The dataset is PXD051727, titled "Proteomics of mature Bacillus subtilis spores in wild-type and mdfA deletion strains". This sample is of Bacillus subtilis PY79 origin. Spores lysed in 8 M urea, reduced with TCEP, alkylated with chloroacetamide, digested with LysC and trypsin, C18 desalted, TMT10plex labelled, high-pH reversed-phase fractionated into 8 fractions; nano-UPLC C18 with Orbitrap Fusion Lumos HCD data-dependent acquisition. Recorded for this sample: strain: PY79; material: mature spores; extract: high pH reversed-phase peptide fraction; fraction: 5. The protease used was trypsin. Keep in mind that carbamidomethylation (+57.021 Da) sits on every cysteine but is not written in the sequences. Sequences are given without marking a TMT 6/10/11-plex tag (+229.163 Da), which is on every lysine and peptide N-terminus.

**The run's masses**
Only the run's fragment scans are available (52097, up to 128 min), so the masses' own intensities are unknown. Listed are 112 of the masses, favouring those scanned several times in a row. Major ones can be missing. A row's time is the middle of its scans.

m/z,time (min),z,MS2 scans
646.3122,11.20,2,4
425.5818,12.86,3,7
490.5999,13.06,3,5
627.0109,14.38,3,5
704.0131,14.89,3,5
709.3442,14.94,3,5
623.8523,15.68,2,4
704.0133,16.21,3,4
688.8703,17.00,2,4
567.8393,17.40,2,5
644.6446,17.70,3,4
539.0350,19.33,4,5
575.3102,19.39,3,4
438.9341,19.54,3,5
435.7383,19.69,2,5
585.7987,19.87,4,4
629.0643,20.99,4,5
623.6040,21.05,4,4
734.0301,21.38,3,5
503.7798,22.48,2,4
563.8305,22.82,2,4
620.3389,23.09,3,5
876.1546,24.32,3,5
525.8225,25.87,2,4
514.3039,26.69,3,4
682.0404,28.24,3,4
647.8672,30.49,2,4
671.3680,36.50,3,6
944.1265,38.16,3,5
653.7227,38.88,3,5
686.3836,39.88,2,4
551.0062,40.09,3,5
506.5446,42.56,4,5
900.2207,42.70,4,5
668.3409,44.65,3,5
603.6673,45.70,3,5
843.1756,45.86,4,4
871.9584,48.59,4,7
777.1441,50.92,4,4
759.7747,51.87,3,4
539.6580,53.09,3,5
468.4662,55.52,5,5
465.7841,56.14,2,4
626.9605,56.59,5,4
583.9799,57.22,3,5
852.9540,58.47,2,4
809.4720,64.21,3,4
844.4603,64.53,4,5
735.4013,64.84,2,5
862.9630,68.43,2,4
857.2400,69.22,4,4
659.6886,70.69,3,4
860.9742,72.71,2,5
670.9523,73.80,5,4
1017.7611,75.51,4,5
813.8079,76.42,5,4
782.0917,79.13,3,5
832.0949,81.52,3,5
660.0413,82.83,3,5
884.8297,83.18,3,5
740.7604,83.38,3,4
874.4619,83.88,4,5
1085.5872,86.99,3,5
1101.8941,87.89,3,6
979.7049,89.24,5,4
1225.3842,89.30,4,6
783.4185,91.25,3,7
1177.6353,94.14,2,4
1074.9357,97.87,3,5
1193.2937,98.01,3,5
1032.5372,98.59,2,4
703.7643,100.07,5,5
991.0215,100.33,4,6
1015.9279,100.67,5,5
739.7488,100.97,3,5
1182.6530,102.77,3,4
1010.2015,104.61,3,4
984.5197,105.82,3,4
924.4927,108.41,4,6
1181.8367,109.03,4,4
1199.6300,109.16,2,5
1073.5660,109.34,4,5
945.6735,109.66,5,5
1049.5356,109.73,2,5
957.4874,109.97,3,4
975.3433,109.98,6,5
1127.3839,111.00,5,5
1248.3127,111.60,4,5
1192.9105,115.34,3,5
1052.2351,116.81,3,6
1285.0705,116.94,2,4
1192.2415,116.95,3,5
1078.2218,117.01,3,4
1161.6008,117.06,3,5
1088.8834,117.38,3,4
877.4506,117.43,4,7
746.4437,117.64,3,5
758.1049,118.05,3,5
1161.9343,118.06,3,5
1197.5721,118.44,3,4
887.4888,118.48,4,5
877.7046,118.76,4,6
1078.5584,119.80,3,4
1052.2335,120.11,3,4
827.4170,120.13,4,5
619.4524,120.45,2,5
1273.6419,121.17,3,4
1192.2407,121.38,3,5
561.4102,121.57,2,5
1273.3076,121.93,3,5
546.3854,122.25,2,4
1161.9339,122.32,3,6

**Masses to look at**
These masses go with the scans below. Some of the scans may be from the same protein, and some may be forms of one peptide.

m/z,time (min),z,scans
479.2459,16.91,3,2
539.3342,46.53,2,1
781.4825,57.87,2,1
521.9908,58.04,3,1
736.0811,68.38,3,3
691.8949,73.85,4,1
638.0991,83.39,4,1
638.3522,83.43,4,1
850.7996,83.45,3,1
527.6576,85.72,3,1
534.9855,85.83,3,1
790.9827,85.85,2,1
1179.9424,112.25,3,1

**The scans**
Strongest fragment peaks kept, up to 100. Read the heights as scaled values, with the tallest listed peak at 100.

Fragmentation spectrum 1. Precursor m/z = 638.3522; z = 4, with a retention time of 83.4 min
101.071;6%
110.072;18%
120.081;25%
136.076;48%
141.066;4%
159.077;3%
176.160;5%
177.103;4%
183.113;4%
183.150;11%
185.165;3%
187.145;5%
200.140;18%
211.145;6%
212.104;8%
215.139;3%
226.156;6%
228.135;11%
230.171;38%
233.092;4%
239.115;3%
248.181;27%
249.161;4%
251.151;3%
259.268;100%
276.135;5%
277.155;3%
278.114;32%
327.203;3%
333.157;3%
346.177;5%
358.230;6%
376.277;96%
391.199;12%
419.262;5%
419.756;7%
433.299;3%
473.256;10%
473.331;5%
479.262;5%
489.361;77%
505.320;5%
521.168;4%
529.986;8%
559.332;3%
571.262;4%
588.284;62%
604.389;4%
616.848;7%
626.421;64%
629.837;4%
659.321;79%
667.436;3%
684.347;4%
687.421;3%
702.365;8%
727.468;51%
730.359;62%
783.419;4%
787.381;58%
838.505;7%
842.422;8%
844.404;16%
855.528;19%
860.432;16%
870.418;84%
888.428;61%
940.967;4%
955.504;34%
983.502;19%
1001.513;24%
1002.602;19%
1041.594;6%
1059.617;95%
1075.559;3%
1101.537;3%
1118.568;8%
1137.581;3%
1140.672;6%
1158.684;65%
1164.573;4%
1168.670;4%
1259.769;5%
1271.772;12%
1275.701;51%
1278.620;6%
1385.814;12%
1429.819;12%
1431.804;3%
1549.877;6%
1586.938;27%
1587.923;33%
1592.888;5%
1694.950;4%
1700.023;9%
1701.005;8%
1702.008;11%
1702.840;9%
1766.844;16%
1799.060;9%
Hits:
#1 QDDAAGTLYNIVGFQTHLK as its M+1 isotope: 0.99
Labelled peaks: 376.277 y1 +K, 489.361 y2 +L, 626.421 y3 +H, 727.468 y4 +T, 855.528 y5 +Q, 1002.602 y6 +F, 1059.617 y7 +G, 1158.684 y8 +V, 1271.772 y9 +I, 1385.814 y10 +N, 358.230 b1 +Q, 473.256 b2 +D, 588.284 b3 +D, 659.321 b4 +A, 730.359 b5 +A, 787.381 b6 +G, 888.428 b7 +T, 1001.513 b8 +L, 1164.573 b9 +Y, 1278.620 b10 +N, 838.505 y5-NH3, 419.262 y5-H2O^2, 419.756 y5-NH3^2, 1140.672 y8-H2O, 571.262 b3-NH3, 870.418 b7-H2O, 983.502 b8-H2O, 702.365 a5, 860.432 a7, 141.066 int. GT-H2O, 159.077 int. GT, 187.145 int. TL-CO, 200.140 int. NI-CO, 215.139 int. TL, 228.135 int. NI, 239.115 int. TH, 249.161 int. LY-CO, 251.151 int. HL, 276.135 int. FQ, 277.155 int. LY, 278.114 int. YN, 327.203 int. NIV, 333.157 int. GFQ, 391.199 int. LYN, 101.071 imm(Q), 110.072 imm(H), 120.081 imm(F), 136.076 imm(Y), 230.171 cleaved tag

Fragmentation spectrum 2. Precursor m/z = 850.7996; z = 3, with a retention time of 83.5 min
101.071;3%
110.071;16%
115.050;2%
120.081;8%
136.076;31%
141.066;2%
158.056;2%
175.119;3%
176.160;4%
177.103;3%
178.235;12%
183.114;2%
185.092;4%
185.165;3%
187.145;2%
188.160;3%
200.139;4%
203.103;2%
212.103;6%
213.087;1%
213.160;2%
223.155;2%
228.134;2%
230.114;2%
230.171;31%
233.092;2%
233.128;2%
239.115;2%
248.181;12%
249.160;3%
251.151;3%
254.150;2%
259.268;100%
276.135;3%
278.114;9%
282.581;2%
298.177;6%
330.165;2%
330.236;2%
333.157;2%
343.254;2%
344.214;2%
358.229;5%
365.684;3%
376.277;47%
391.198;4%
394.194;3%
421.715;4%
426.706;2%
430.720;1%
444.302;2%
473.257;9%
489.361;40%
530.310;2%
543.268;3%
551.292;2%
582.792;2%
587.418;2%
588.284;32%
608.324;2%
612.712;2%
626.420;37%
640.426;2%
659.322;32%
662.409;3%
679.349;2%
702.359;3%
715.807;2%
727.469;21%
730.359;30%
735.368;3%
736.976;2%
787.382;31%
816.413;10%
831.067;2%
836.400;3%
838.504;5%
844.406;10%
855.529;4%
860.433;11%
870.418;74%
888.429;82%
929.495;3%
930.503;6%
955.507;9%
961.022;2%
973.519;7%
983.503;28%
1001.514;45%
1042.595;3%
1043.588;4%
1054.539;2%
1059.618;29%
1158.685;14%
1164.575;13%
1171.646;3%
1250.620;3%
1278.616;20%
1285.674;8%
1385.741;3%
Hits:
#1 QDDAAGTLYNIVGFQTHLK as its M+1 isotope: 0.99
Labelled peaks: 376.277 y1 +K, 489.361 y2 +L, 626.420 y3 +H, 727.469 y4 +T, 855.529 y5 +Q, 1059.618 y7 +GF, 530.310 y7^2, 1158.685 y8 +V, 358.229 b1 +Q, 473.257 b2 +D, 588.284 b3 +D, 659.322 b4 +A, 730.359 b5 +A, 787.382 b6 +G, 888.429 b7 +T, 1001.514 b8 +L, 1164.575 b9 +Y, 1278.616 b10 +N, 838.504 y5-NH3, 1042.595 y7-NH3, 870.418 b7-H2O, 983.503 b8-H2O, 330.236 a1, 702.359 a5, 860.433 a7, 973.519 a8, 1250.620 a10, 185.165 int. IV-CO, 200.139 int. NI-CO, 212.103 int. QT-H2O, 213.160 int. IV, 223.155 int. HL-CO, 228.134 int. NI, 230.114 int. QT, 239.115 int. TH, 251.151 int. HL, 276.135 int. FQ, 278.114 int. YN, 333.157 int. GFQ, 391.198 int. LYN, 101.071 imm(Q), 110.071 imm(H), 120.081 imm(F), 136.076 imm(Y), 230.171 cleaved tag

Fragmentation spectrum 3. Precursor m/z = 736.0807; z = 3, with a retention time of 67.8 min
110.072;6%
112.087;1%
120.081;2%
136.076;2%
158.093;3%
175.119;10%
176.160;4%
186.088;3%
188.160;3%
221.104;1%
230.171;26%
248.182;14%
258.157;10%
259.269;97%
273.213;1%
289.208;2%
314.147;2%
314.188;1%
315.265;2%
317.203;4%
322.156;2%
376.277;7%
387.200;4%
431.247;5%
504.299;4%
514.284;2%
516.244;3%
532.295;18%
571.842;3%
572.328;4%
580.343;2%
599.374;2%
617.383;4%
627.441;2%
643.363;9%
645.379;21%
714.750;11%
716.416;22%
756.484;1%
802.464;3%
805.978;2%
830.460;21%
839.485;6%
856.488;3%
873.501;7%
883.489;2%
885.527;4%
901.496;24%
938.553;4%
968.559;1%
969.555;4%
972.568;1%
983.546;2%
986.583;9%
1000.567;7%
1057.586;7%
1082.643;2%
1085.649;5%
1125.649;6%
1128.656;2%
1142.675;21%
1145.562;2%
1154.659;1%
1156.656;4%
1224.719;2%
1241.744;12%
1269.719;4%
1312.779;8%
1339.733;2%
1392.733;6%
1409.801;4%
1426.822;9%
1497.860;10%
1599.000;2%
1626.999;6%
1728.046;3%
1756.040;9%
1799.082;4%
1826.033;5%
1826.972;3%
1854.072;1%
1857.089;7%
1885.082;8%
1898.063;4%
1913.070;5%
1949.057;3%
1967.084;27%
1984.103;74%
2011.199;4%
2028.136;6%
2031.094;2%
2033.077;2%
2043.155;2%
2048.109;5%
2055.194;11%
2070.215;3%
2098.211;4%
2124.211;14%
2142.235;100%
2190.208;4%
Hits:
#1 SNTLANAVGVLKEEM[+15.9949]R: 0.99
Labelled peaks: 175.119 y1 +R, 322.156 y2 +M[+15.9949], 317.203 b1 +S, 431.247 b2 +N, 532.295 b3 +T, 645.379 b4 +L, 716.416 b5 +A, 830.460 b6 +N, 901.496 b7 +A, 1000.567 b8 +V, 1057.586 b9 +G, 1156.656 b10 +V, 1626.999 b12 +LK, 1756.040 b13 +E, 1885.082 b14 +E, 158.093 y1-NH3, 258.157 y2-CH4SO, 387.200 y3-CH4SO, 516.244 y4-CH4SO, 986.583 y6-CH4SO, 1085.649 y7-CH4SO, 1142.675 y8-CH4SO, 1241.744 y9-CH4SO, 1312.779 y10-CH4SO, 1426.822 y11-CH4SO, 1497.860 y12-CH4SO, 1826.033 y15-CH4SO, 514.284 b3-H2O, 883.489 b7-H2O, 983.546 b8-NH3, 289.208 a1, 504.299 a3, 617.383 a4, 802.464 a6, 873.501 a7, 972.568 a8, 1128.656 a10, 1599.000 a12, 1728.046 a13, 1857.089 a14, 714.750 parent-CH4SO^3, 627.441 int. GVLK, 112.087 imm(R-NH3), 230.171 cleaved tag

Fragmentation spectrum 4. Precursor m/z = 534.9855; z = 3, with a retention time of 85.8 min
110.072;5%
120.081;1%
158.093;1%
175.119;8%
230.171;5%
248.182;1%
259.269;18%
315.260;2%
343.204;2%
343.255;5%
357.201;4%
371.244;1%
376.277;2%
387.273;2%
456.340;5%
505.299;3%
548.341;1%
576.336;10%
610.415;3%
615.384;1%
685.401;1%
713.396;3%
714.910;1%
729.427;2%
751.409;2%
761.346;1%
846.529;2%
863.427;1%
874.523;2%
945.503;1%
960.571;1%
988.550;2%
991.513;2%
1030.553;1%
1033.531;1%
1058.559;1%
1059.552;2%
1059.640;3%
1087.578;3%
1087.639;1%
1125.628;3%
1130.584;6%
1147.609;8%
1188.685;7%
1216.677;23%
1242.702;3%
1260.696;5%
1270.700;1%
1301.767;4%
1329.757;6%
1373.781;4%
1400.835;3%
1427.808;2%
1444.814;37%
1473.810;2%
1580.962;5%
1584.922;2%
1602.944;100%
Hits:
#1 LIPGLENVEIVR, carrying a sodium ion in place of a proton (+21.982 Da) at an undetermined site: 0.90
Labelled peaks: 175.119 y1 +R, 387.273 y3 +IV, 615.384 y5 +VE, 729.427 y6 +N, 1147.609 y10, 1260.696 y11 +I, 343.255 b1 +L, 456.340 b2 +I, 610.415 b4 +PG, 874.523 b6 +LE[+21.9819], 1087.639 b8 +NV, 1216.677 b9 +E, 1329.757 b10 +I, 158.093 y1-NH3, 863.427 y7-NH3, 1033.531 y9-NH3, 1130.584 y10-NH3, 315.260 a1, 846.529 a6, 1059.640 a8, 1188.685 a9, 1301.767 a10, 1602.944 parent, 230.171 cleaved tag

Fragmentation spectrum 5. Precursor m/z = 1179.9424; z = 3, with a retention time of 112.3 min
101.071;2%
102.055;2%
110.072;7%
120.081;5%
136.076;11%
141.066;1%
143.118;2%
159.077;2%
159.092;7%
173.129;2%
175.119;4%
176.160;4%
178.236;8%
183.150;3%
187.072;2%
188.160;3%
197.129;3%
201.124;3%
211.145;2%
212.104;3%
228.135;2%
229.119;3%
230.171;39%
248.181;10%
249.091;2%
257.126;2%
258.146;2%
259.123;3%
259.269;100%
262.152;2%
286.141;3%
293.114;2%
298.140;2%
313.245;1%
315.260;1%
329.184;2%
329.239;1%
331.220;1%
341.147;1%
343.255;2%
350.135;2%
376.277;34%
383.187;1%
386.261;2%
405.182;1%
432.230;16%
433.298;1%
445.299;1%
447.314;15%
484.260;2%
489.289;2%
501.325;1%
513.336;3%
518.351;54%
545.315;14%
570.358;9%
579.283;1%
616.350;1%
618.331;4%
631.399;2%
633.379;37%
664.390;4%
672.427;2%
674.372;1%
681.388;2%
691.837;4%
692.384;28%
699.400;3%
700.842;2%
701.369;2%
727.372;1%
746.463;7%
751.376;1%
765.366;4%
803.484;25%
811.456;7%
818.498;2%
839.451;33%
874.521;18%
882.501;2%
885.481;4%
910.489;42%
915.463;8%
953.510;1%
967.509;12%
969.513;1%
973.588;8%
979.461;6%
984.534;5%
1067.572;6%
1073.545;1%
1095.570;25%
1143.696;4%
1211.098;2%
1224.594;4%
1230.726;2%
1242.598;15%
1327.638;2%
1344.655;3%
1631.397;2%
Hits:
#1 SDLFFAGQM[+15.9949]TGVEGYVESAASGLVAGIN[+0.9840]AAK as its M+2 isotope: 0.90
Labelled peaks: 376.277 y1 +K, 447.314 y2 +A, 518.351 y3 +A, 633.379 y4 +N[+0.9840], 746.463 y5 +I, 803.484 y6 +G, 874.521 y7 +A, 973.588 y8 +V, 1143.696 y10 +GL, 1230.726 y11 +S, 432.230 b2 +SD, 545.315 b3 +L, 692.384 b4 +F, 839.451 b5 +F, 910.489 b6 +A, 967.509 b7 +G, 1095.570 b8 +Q, 1242.598 b9 +M[+15.9949], 501.325 y3-NH3, 616.350 y4-NH3, 674.372 b4-H2O, 1224.594 b9-H2O, 664.390 a4, 811.456 a5, 1067.572 a8, 141.066 int. TG-H2O, 159.077 int. TG, 187.072 int. EG, 201.124 int. DL-CO, 228.135 int. VAG, 229.119 int. DL, 249.091 int. M[+15.9949]T, 257.126 int. AGQ, 258.146 int. TGV, 286.141 int. GVE, 329.184 int. ASGL, 350.135 int. EGY, 405.182 int. M[+15.9949]TGV, 101.071 imm(Q), 102.055 imm(E), 120.081 imm(F), 136.076 imm(Y), 230.171 cleaved tag

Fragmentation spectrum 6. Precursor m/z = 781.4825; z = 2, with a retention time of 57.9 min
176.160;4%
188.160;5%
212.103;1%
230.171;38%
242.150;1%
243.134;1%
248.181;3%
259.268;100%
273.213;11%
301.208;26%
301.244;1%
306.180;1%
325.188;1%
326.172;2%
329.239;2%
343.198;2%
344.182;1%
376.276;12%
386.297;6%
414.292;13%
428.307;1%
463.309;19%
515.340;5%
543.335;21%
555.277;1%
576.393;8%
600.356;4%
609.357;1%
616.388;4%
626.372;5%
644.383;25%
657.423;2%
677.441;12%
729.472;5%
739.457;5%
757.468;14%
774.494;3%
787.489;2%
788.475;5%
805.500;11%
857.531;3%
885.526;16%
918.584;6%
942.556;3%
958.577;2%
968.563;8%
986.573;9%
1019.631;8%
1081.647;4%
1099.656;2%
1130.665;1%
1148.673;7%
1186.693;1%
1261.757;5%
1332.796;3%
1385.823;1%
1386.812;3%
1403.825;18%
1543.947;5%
Hits:
#1 AIETIQTISK: 0.99
Labelled peaks: 376.276 y1 +K, 463.309 y2 +S, 576.393 y3 +I, 677.441 y4 +T, 805.500 y5 +Q, 918.584 y6 +I, 1019.631 y7 +T, 1148.673 y8 +E, 1261.757 y9 +I, 301.208 b1 +A, 414.292 b2 +I, 543.335 b3 +E, 644.383 b4 +T, 757.468 b5 +I, 885.526 b6 +Q, 986.573 b7 +T, 1099.656 b8 +I, 1186.693 b9 +S, 787.489 y5-H2O, 788.475 y5-NH3, 1130.665 y8-H2O, 626.372 b4-H2O, 739.457 b5-H2O, 968.563 b7-H2O, 1081.647 b8-H2O, 273.213 a1, 386.297 a2, 515.340 a3, 616.388 a4, 729.472 a5, 857.531 a6, 958.577 a7, 242.150 int. IQ, 243.134 int. IE, 325.188 int. TIQ-H2O, 326.172 int. IET-H2O, 343.198 int. TIQ, 344.182 int. IET, 230.171 cleaved tag

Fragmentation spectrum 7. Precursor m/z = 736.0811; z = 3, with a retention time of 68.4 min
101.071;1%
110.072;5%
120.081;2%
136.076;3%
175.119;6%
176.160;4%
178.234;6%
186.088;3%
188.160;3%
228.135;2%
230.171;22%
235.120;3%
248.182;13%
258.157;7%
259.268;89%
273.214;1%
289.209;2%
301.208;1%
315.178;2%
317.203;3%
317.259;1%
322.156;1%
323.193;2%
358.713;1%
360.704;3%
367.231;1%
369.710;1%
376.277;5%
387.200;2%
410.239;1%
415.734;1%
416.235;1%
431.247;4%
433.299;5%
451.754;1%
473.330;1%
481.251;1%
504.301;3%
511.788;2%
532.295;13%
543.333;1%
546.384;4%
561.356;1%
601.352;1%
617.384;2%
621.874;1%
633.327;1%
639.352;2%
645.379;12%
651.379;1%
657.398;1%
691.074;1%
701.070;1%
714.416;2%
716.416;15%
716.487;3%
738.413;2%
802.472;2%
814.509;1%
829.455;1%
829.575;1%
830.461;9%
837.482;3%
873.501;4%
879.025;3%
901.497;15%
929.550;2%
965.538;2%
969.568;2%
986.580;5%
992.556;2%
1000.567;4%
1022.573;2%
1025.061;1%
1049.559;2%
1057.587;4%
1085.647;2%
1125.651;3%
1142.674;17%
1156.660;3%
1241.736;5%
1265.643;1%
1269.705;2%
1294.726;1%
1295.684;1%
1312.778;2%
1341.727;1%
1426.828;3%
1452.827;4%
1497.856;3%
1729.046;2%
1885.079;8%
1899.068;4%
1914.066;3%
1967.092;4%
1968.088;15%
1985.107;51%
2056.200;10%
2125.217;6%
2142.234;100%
Same precursor as scan 3. Shared peaks include scan 3's b6, b7, b8, b9, b10, b14, y1 and y2.
Hits:
#1 SNTLANAVGVLKEEM[+15.9949]R: 0.99
Labelled peaks: 175.119 y1 +R, 322.156 y2 +M[+15.9949], 317.203 b1 +S, 431.247 b2 +N, 532.295 b3 +T, 645.379 b4 +L, 716.416 b5 +A, 830.461 b6 +N, 901.497 b7 +A, 1000.567 b8 +V, 1057.587 b9 +G, 1156.660 b10 +V, 1885.079 b14, 258.157 y2-CH4SO, 387.200 y3-CH4SO, 986.580 y6-CH4SO, 1142.674 y8-CH4SO, 1312.778 y10-CH4SO, 1426.828 y11-CH4SO, 1497.856 y12-CH4SO, 289.209 a1, 504.301 a3, 617.384 a4, 873.501 a7, 230.171 cleaved tag

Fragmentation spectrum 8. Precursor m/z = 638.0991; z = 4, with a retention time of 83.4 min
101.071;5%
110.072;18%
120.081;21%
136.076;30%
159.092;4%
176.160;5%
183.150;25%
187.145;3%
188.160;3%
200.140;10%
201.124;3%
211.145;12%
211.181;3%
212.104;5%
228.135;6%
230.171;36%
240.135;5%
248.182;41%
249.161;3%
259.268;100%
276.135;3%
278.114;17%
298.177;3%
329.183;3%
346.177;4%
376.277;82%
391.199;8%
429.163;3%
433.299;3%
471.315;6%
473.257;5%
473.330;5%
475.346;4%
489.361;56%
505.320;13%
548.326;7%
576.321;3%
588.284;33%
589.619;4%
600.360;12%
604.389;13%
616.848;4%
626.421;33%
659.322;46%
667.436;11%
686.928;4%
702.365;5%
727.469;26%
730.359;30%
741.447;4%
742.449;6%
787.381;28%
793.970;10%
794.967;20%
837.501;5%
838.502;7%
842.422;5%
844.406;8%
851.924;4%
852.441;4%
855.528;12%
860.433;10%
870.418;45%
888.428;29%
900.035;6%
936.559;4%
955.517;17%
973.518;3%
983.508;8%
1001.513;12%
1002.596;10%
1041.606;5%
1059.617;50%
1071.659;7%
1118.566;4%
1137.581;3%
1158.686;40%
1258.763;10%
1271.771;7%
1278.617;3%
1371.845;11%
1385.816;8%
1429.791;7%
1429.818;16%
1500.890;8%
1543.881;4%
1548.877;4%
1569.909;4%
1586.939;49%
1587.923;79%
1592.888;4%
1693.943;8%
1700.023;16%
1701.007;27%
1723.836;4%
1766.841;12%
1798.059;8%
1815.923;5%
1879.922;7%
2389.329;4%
Hits:
#1 QDDAAGTLYNIVGFQTHLK: 0.99
Labelled peaks: 376.277 y1 +K, 489.361 y2 +L, 626.421 y3 +H, 727.469 y4 +T, 855.528 y5 +Q, 1002.596 y6 +F, 1059.617 y7 +G, 1158.686 y8 +V, 1271.771 y9 +I, 1385.816 y10 +N, 1548.877 y11 +Y, 473.257 b2 +QD, 588.284 b3 +D, 659.322 b4 +A, 730.359 b5 +A, 787.381 b6 +G, 888.428 b7 +T, 1001.513 b8 +L, 1278.617 b10 +YN, 838.502 y5-NH3, 1041.606 y7-H2O, 870.418 b7-H2O, 983.508 b8-H2O, 702.365 a5, 860.433 a7, 973.518 a8, 200.140 int. NI-CO, 228.135 int. NI, 276.135 int. FQ, 278.114 int. YN, 391.199 int. LYN, 101.071 imm(Q), 110.072 imm(H), 120.081 imm(F), 136.076 imm(Y), 230.171 cleaved tag

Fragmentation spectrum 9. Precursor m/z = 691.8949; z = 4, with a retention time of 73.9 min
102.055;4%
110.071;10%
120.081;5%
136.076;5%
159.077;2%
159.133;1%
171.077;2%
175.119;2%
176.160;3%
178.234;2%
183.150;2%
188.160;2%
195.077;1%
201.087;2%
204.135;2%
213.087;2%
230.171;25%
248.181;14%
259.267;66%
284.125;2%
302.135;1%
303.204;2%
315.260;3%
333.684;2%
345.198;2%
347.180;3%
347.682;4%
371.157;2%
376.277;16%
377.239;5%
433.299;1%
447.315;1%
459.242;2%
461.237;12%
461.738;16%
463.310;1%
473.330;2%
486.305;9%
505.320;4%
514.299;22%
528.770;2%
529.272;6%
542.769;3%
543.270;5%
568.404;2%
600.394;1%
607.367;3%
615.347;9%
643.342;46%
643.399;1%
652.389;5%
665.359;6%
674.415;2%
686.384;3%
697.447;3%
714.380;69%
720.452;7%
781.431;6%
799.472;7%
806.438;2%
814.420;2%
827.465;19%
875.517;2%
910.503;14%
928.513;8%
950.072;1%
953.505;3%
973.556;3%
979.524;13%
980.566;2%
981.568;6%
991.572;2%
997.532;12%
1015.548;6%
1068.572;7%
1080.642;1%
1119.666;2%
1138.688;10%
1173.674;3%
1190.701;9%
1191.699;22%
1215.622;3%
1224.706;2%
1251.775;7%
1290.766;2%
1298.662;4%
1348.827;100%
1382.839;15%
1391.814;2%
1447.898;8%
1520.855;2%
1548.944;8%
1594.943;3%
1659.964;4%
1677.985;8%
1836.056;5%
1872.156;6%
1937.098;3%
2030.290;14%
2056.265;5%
Hits:
#1 FHEALTSAETVPLKEFEK as its M+1 isotope: 0.99
Labelled peaks: 376.277 y1 +K, 505.320 y2 +E, 652.389 y3 +F, 781.431 y4 +E, 1138.688 y5 +K, 1251.775 y6 +L, 1348.827 y7 +P, 1447.898 y8 +V, 1548.944 y9 +T, 1677.985 y10 +E, 1836.056 y12 +SA, 1937.098 y13 +T, 377.239 b1 +F, 514.299 b2 +H, 643.342 b3 +E, 714.380 b4 +A, 827.465 b5 +L, 928.513 b6 +T, 1015.548 b7 +S, 1215.622 b9 +AE, 1659.964 y10-H2O, 910.503 b6-H2O, 997.532 b7-H2O, 1068.572 b8-H2O, 1298.662 b10-H2O, 486.305 a2, 615.347 a3, 686.384 a4, 799.472 a5, 159.077 int. SA, 201.087 int. EA, 284.125 int. AET-H2O, 302.135 int. AET, 568.404 int. PLK, 600.394 int. LKE, 697.447 int. PLKE, 973.556 int. PLKEFE, 102.055 imm(E), 110.071 imm(H), 120.081 imm(F), 230.171 cleaved tag

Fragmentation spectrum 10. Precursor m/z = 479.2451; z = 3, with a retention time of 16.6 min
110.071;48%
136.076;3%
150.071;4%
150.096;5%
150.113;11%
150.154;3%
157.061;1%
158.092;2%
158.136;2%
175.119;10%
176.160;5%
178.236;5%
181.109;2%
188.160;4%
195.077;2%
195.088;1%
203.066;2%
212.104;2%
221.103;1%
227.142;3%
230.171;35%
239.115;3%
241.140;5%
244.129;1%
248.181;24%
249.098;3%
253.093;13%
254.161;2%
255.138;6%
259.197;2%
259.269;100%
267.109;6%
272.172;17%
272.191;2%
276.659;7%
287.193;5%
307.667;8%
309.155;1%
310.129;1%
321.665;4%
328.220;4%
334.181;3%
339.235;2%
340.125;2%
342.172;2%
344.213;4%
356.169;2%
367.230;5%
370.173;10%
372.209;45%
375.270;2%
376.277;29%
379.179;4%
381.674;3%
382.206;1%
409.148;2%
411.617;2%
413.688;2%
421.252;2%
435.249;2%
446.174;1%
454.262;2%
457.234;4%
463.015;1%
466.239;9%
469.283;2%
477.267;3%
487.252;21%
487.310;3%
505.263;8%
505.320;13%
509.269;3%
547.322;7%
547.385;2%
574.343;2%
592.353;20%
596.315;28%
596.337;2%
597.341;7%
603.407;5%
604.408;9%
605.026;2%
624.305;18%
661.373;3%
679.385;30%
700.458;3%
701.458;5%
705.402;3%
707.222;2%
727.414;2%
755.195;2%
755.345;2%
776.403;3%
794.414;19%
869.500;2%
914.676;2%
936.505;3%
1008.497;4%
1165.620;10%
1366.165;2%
Hits: unassigned

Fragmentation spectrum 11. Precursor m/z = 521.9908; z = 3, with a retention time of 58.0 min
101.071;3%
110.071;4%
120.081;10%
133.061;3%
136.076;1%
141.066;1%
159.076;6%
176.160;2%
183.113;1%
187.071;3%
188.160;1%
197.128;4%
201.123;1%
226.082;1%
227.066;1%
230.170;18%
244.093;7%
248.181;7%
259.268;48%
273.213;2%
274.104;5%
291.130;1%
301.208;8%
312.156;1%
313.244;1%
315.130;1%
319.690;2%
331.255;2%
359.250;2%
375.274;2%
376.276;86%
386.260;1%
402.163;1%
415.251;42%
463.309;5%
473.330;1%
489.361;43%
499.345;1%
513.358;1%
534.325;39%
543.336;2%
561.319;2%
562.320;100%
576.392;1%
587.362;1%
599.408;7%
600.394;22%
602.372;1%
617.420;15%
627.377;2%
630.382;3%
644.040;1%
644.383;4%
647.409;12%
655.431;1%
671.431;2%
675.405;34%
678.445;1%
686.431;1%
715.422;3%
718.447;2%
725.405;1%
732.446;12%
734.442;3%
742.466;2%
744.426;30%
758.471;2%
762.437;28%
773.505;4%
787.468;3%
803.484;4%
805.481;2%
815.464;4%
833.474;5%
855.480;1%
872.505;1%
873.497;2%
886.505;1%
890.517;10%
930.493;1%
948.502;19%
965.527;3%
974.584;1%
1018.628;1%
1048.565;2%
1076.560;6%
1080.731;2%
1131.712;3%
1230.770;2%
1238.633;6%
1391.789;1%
Hits:
#1 AIETIQTISK as its M+2 isotope: 0.40
#2 AIETIQ[+0.9840]TISK as its M+1 isotope: 0.05
Either deamidation, or the instrument picked a heavier isotope.
Labelled peaks (best match): 376.276 y1 +K, 463.309 y2 +S, 576.392 y3 +I, 301.208 b1 +A, 543.336 b3 +IE, 644.383 b4 +T, 359.250 y1-NH3, 273.213 a1, 101.071 imm(Q), 230.170 cleaved tag

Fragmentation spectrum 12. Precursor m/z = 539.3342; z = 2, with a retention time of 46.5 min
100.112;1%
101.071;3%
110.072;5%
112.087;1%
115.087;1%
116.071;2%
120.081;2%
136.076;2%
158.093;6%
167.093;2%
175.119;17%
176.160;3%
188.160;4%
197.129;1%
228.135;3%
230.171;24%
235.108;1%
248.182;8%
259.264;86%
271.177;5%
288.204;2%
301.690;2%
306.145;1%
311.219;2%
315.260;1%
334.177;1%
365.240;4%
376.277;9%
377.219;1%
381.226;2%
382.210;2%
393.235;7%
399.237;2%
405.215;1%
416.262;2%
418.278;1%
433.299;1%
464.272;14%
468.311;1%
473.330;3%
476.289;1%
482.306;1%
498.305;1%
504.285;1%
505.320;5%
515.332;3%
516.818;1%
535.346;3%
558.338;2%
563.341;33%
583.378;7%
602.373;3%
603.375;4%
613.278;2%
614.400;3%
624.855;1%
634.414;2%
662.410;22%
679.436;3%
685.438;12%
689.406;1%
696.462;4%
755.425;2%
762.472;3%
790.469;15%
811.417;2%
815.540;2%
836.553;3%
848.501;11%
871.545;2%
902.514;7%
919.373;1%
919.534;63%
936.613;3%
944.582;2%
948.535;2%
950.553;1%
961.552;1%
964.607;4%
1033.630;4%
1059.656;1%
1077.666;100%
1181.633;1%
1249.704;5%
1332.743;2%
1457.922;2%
Hits:
#1 YAVVQLR: 0.99
Labelled peaks: 175.119 y1 +R, 288.204 y2 +L, 416.262 y3 +Q, 515.332 y4 +V, 614.400 y5 +V, 685.438 y6 +A, 393.235 b1 +Y, 464.272 b2 +A, 563.341 b3 +V, 662.410 b4 +V, 790.469 b5 +Q, 158.093 y1-NH3, 271.177 y2-NH3, 399.237 y3-NH3, 498.305 y4-NH3, 365.240 a1, 535.346 a3, 634.414 a4, 762.472 a5, 1077.666 parent, 101.071 imm(Q), 112.087 imm(R-NH3), 136.076 imm(Y), 230.171 cleaved tag

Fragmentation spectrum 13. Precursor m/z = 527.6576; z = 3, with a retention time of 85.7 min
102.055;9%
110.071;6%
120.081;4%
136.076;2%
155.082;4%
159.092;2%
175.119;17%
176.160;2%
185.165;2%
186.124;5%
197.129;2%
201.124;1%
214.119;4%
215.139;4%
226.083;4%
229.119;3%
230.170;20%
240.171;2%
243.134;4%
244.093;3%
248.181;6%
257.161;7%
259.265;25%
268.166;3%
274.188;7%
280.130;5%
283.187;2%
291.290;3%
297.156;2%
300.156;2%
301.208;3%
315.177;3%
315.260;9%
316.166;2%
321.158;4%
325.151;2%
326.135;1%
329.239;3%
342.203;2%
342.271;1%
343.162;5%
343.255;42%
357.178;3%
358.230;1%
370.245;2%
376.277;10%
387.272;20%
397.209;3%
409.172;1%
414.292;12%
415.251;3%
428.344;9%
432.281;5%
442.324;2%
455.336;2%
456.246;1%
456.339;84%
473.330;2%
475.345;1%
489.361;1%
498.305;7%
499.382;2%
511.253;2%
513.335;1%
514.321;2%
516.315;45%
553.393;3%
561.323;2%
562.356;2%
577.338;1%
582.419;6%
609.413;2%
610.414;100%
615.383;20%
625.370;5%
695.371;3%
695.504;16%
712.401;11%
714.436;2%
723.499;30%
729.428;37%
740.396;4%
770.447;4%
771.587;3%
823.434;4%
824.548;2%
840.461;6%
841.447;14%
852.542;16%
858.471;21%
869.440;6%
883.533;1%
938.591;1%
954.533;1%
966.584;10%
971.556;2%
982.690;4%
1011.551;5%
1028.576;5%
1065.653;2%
Relative to scan 4, the neutral mass is about 21.98 Da lighter. Recurring here: that scan's b1, b2, b4, y1, y3, y5 and y6. Shifted by that mass: scan 4's b6 to 852.542, b8 to 1065.653.
Hits:
#1 LIPGLENVEIVR: 0.99
Labelled peaks: 175.119 y1 +R, 274.188 y2 +V, 387.272 y3 +I, 516.315 y4 +E, 615.383 y5 +V, 729.428 y6 +N, 858.471 y7 +E, 971.556 y8 +L, 1028.576 y9 +G, 343.255 b1 +L, 456.339 b2 +I, 553.393 b3 +P, 610.414 b4 +G, 723.499 b5 +L, 852.542 b6 +E, 966.584 b7 +N, 1065.653 b8 +V, 257.161 y2-NH3, 370.245 y3-NH3, 498.305 y4-H2O, 712.401 y6-NH3, 840.461 y7-H2O, 841.447 y7-NH3, 954.533 y8-NH3, 1011.551 y9-NH3, 315.260 a1, 428.344 a2, 582.419 a4, 695.504 a5, 824.548 a6, 938.591 a7, 155.082 int. PG, 186.124 int. NV-CO, 201.124 int. VE-CO, 214.119 int. NV, 215.139 int. LE-CO, 226.083 int. EN-H2O, 229.119 int. VE, 243.134 int. LE, 244.093 int. EN, 268.166 int. IPG, 300.156 int. GLE, 325.151 int. ENV-H2O, 342.203 int. VEI, 343.162 int. ENV, 357.178 int. LEN, 397.209 int. PGLE, 456.246 int. LENV, 511.253 int. PGLEN, 102.055 imm(E), 230.170 cleaved tag

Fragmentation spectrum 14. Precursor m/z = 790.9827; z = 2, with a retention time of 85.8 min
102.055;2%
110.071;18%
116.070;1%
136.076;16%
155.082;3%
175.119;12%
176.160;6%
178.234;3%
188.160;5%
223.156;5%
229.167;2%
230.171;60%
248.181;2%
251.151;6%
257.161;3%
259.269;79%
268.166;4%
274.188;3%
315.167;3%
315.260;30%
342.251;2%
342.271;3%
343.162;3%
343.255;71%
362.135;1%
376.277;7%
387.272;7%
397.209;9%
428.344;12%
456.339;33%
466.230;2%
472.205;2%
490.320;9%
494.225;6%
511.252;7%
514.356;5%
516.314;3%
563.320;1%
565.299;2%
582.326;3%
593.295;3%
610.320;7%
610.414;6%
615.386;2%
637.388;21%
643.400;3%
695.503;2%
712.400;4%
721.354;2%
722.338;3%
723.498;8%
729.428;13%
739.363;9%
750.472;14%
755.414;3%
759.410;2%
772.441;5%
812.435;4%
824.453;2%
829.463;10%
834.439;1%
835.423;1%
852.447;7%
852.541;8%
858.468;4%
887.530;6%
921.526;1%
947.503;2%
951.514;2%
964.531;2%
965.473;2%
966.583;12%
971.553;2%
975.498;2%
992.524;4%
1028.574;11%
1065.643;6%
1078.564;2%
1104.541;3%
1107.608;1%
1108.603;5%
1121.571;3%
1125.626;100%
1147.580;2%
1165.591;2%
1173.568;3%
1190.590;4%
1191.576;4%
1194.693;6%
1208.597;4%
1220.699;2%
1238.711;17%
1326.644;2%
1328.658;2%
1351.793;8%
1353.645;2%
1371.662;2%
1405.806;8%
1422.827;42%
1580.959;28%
The same neutral mass as scan 13, in a different charge state and at about the same time. Shared peaks include scan 13's y2, y3, y4, y5, y6, y7, y8 and y9.
Hits:
#1 LIPGLENVEIVR: 0.99
Labelled peaks: 175.119 y1 +R, 274.188 y2 +V, 387.272 y3 +I, 516.314 y4 +E, 615.386 y5 +V, 729.428 y6 +N, 858.468 y7 +E, 971.553 y8 +L, 1028.574 y9 +G, 1125.626 y10 +P, 563.320 y10^2, 1238.711 y11 +I, 343.255 b1 +L, 456.339 b2 +I, 610.414 b4 +PG, 723.498 b5 +L, 852.541 b6 +E, 966.583 b7 +N, 1065.643 b8 +V, 1194.693 b9 +E, 257.161 y2-NH3, 712.400 y6-NH3, 1107.608 y10-H2O, 1108.603 y10-NH3, 1220.699 y11-H2O, 315.260 a1, 428.344 a2, 695.503 a5, 1580.959 parent, 155.082 int. PG, 268.166 int. IPG, 343.162 int. ENV, 397.209 int. PGLE, 472.205 int. ENVE, 511.252 int. PGLEN, 610.320 int. PGLENV, 102.055 imm(E), 230.171 cleaved tag

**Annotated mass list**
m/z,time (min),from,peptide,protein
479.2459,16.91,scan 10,unknown,-
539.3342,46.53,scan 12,YAVVQLR,trmFO
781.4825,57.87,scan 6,AIETIQTISK,trmFO
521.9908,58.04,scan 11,AIETIQTISK as its M+2 isotope (only a guess),"trmFO, if the peptide is right"
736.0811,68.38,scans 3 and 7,SNTLANAVGVLKEEM[+15.9949]R,trmFO
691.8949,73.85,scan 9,FHEALTSAETVPLKEFEK as its M+1 isotope,trmFO
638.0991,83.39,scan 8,QDDAAGTLYNIVGFQTHLK,trmFO
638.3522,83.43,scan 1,QDDAAGTLYNIVGFQTHLK as its M+1 isotope,trmFO
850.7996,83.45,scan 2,QDDAAGTLYNIVGFQTHLK as its M+1 isotope,trmFO
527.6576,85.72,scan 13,LIPGLENVEIVR,trmFO
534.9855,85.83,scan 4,LIPGLENVEIVR with a sodium ion in place of a proton (+21.982 Da); the site is not settled,trmFO
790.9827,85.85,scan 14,LIPGLENVEIVR,trmFO
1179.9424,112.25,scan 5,SDLFFAGQM[+15.9949]TGVEGYVESAASGLVAGIN[+0.9840]AAK as its M+2 isotope,trmFO

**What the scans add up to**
- Scans 1, 2, 3, 4, 5, 6, 7, 8, 9, 12, 13 and 14: 7 peptides of Methylenetetrahydrofolate--tRNA-(uracil-5-)-methyltransferase TrmFO (trmFO, P39815). These scans cover residues 59-74, 202-219, 260-285, 295-306, 332-362 and 424-433 of its 435 residues. Scan 11 may belong here too.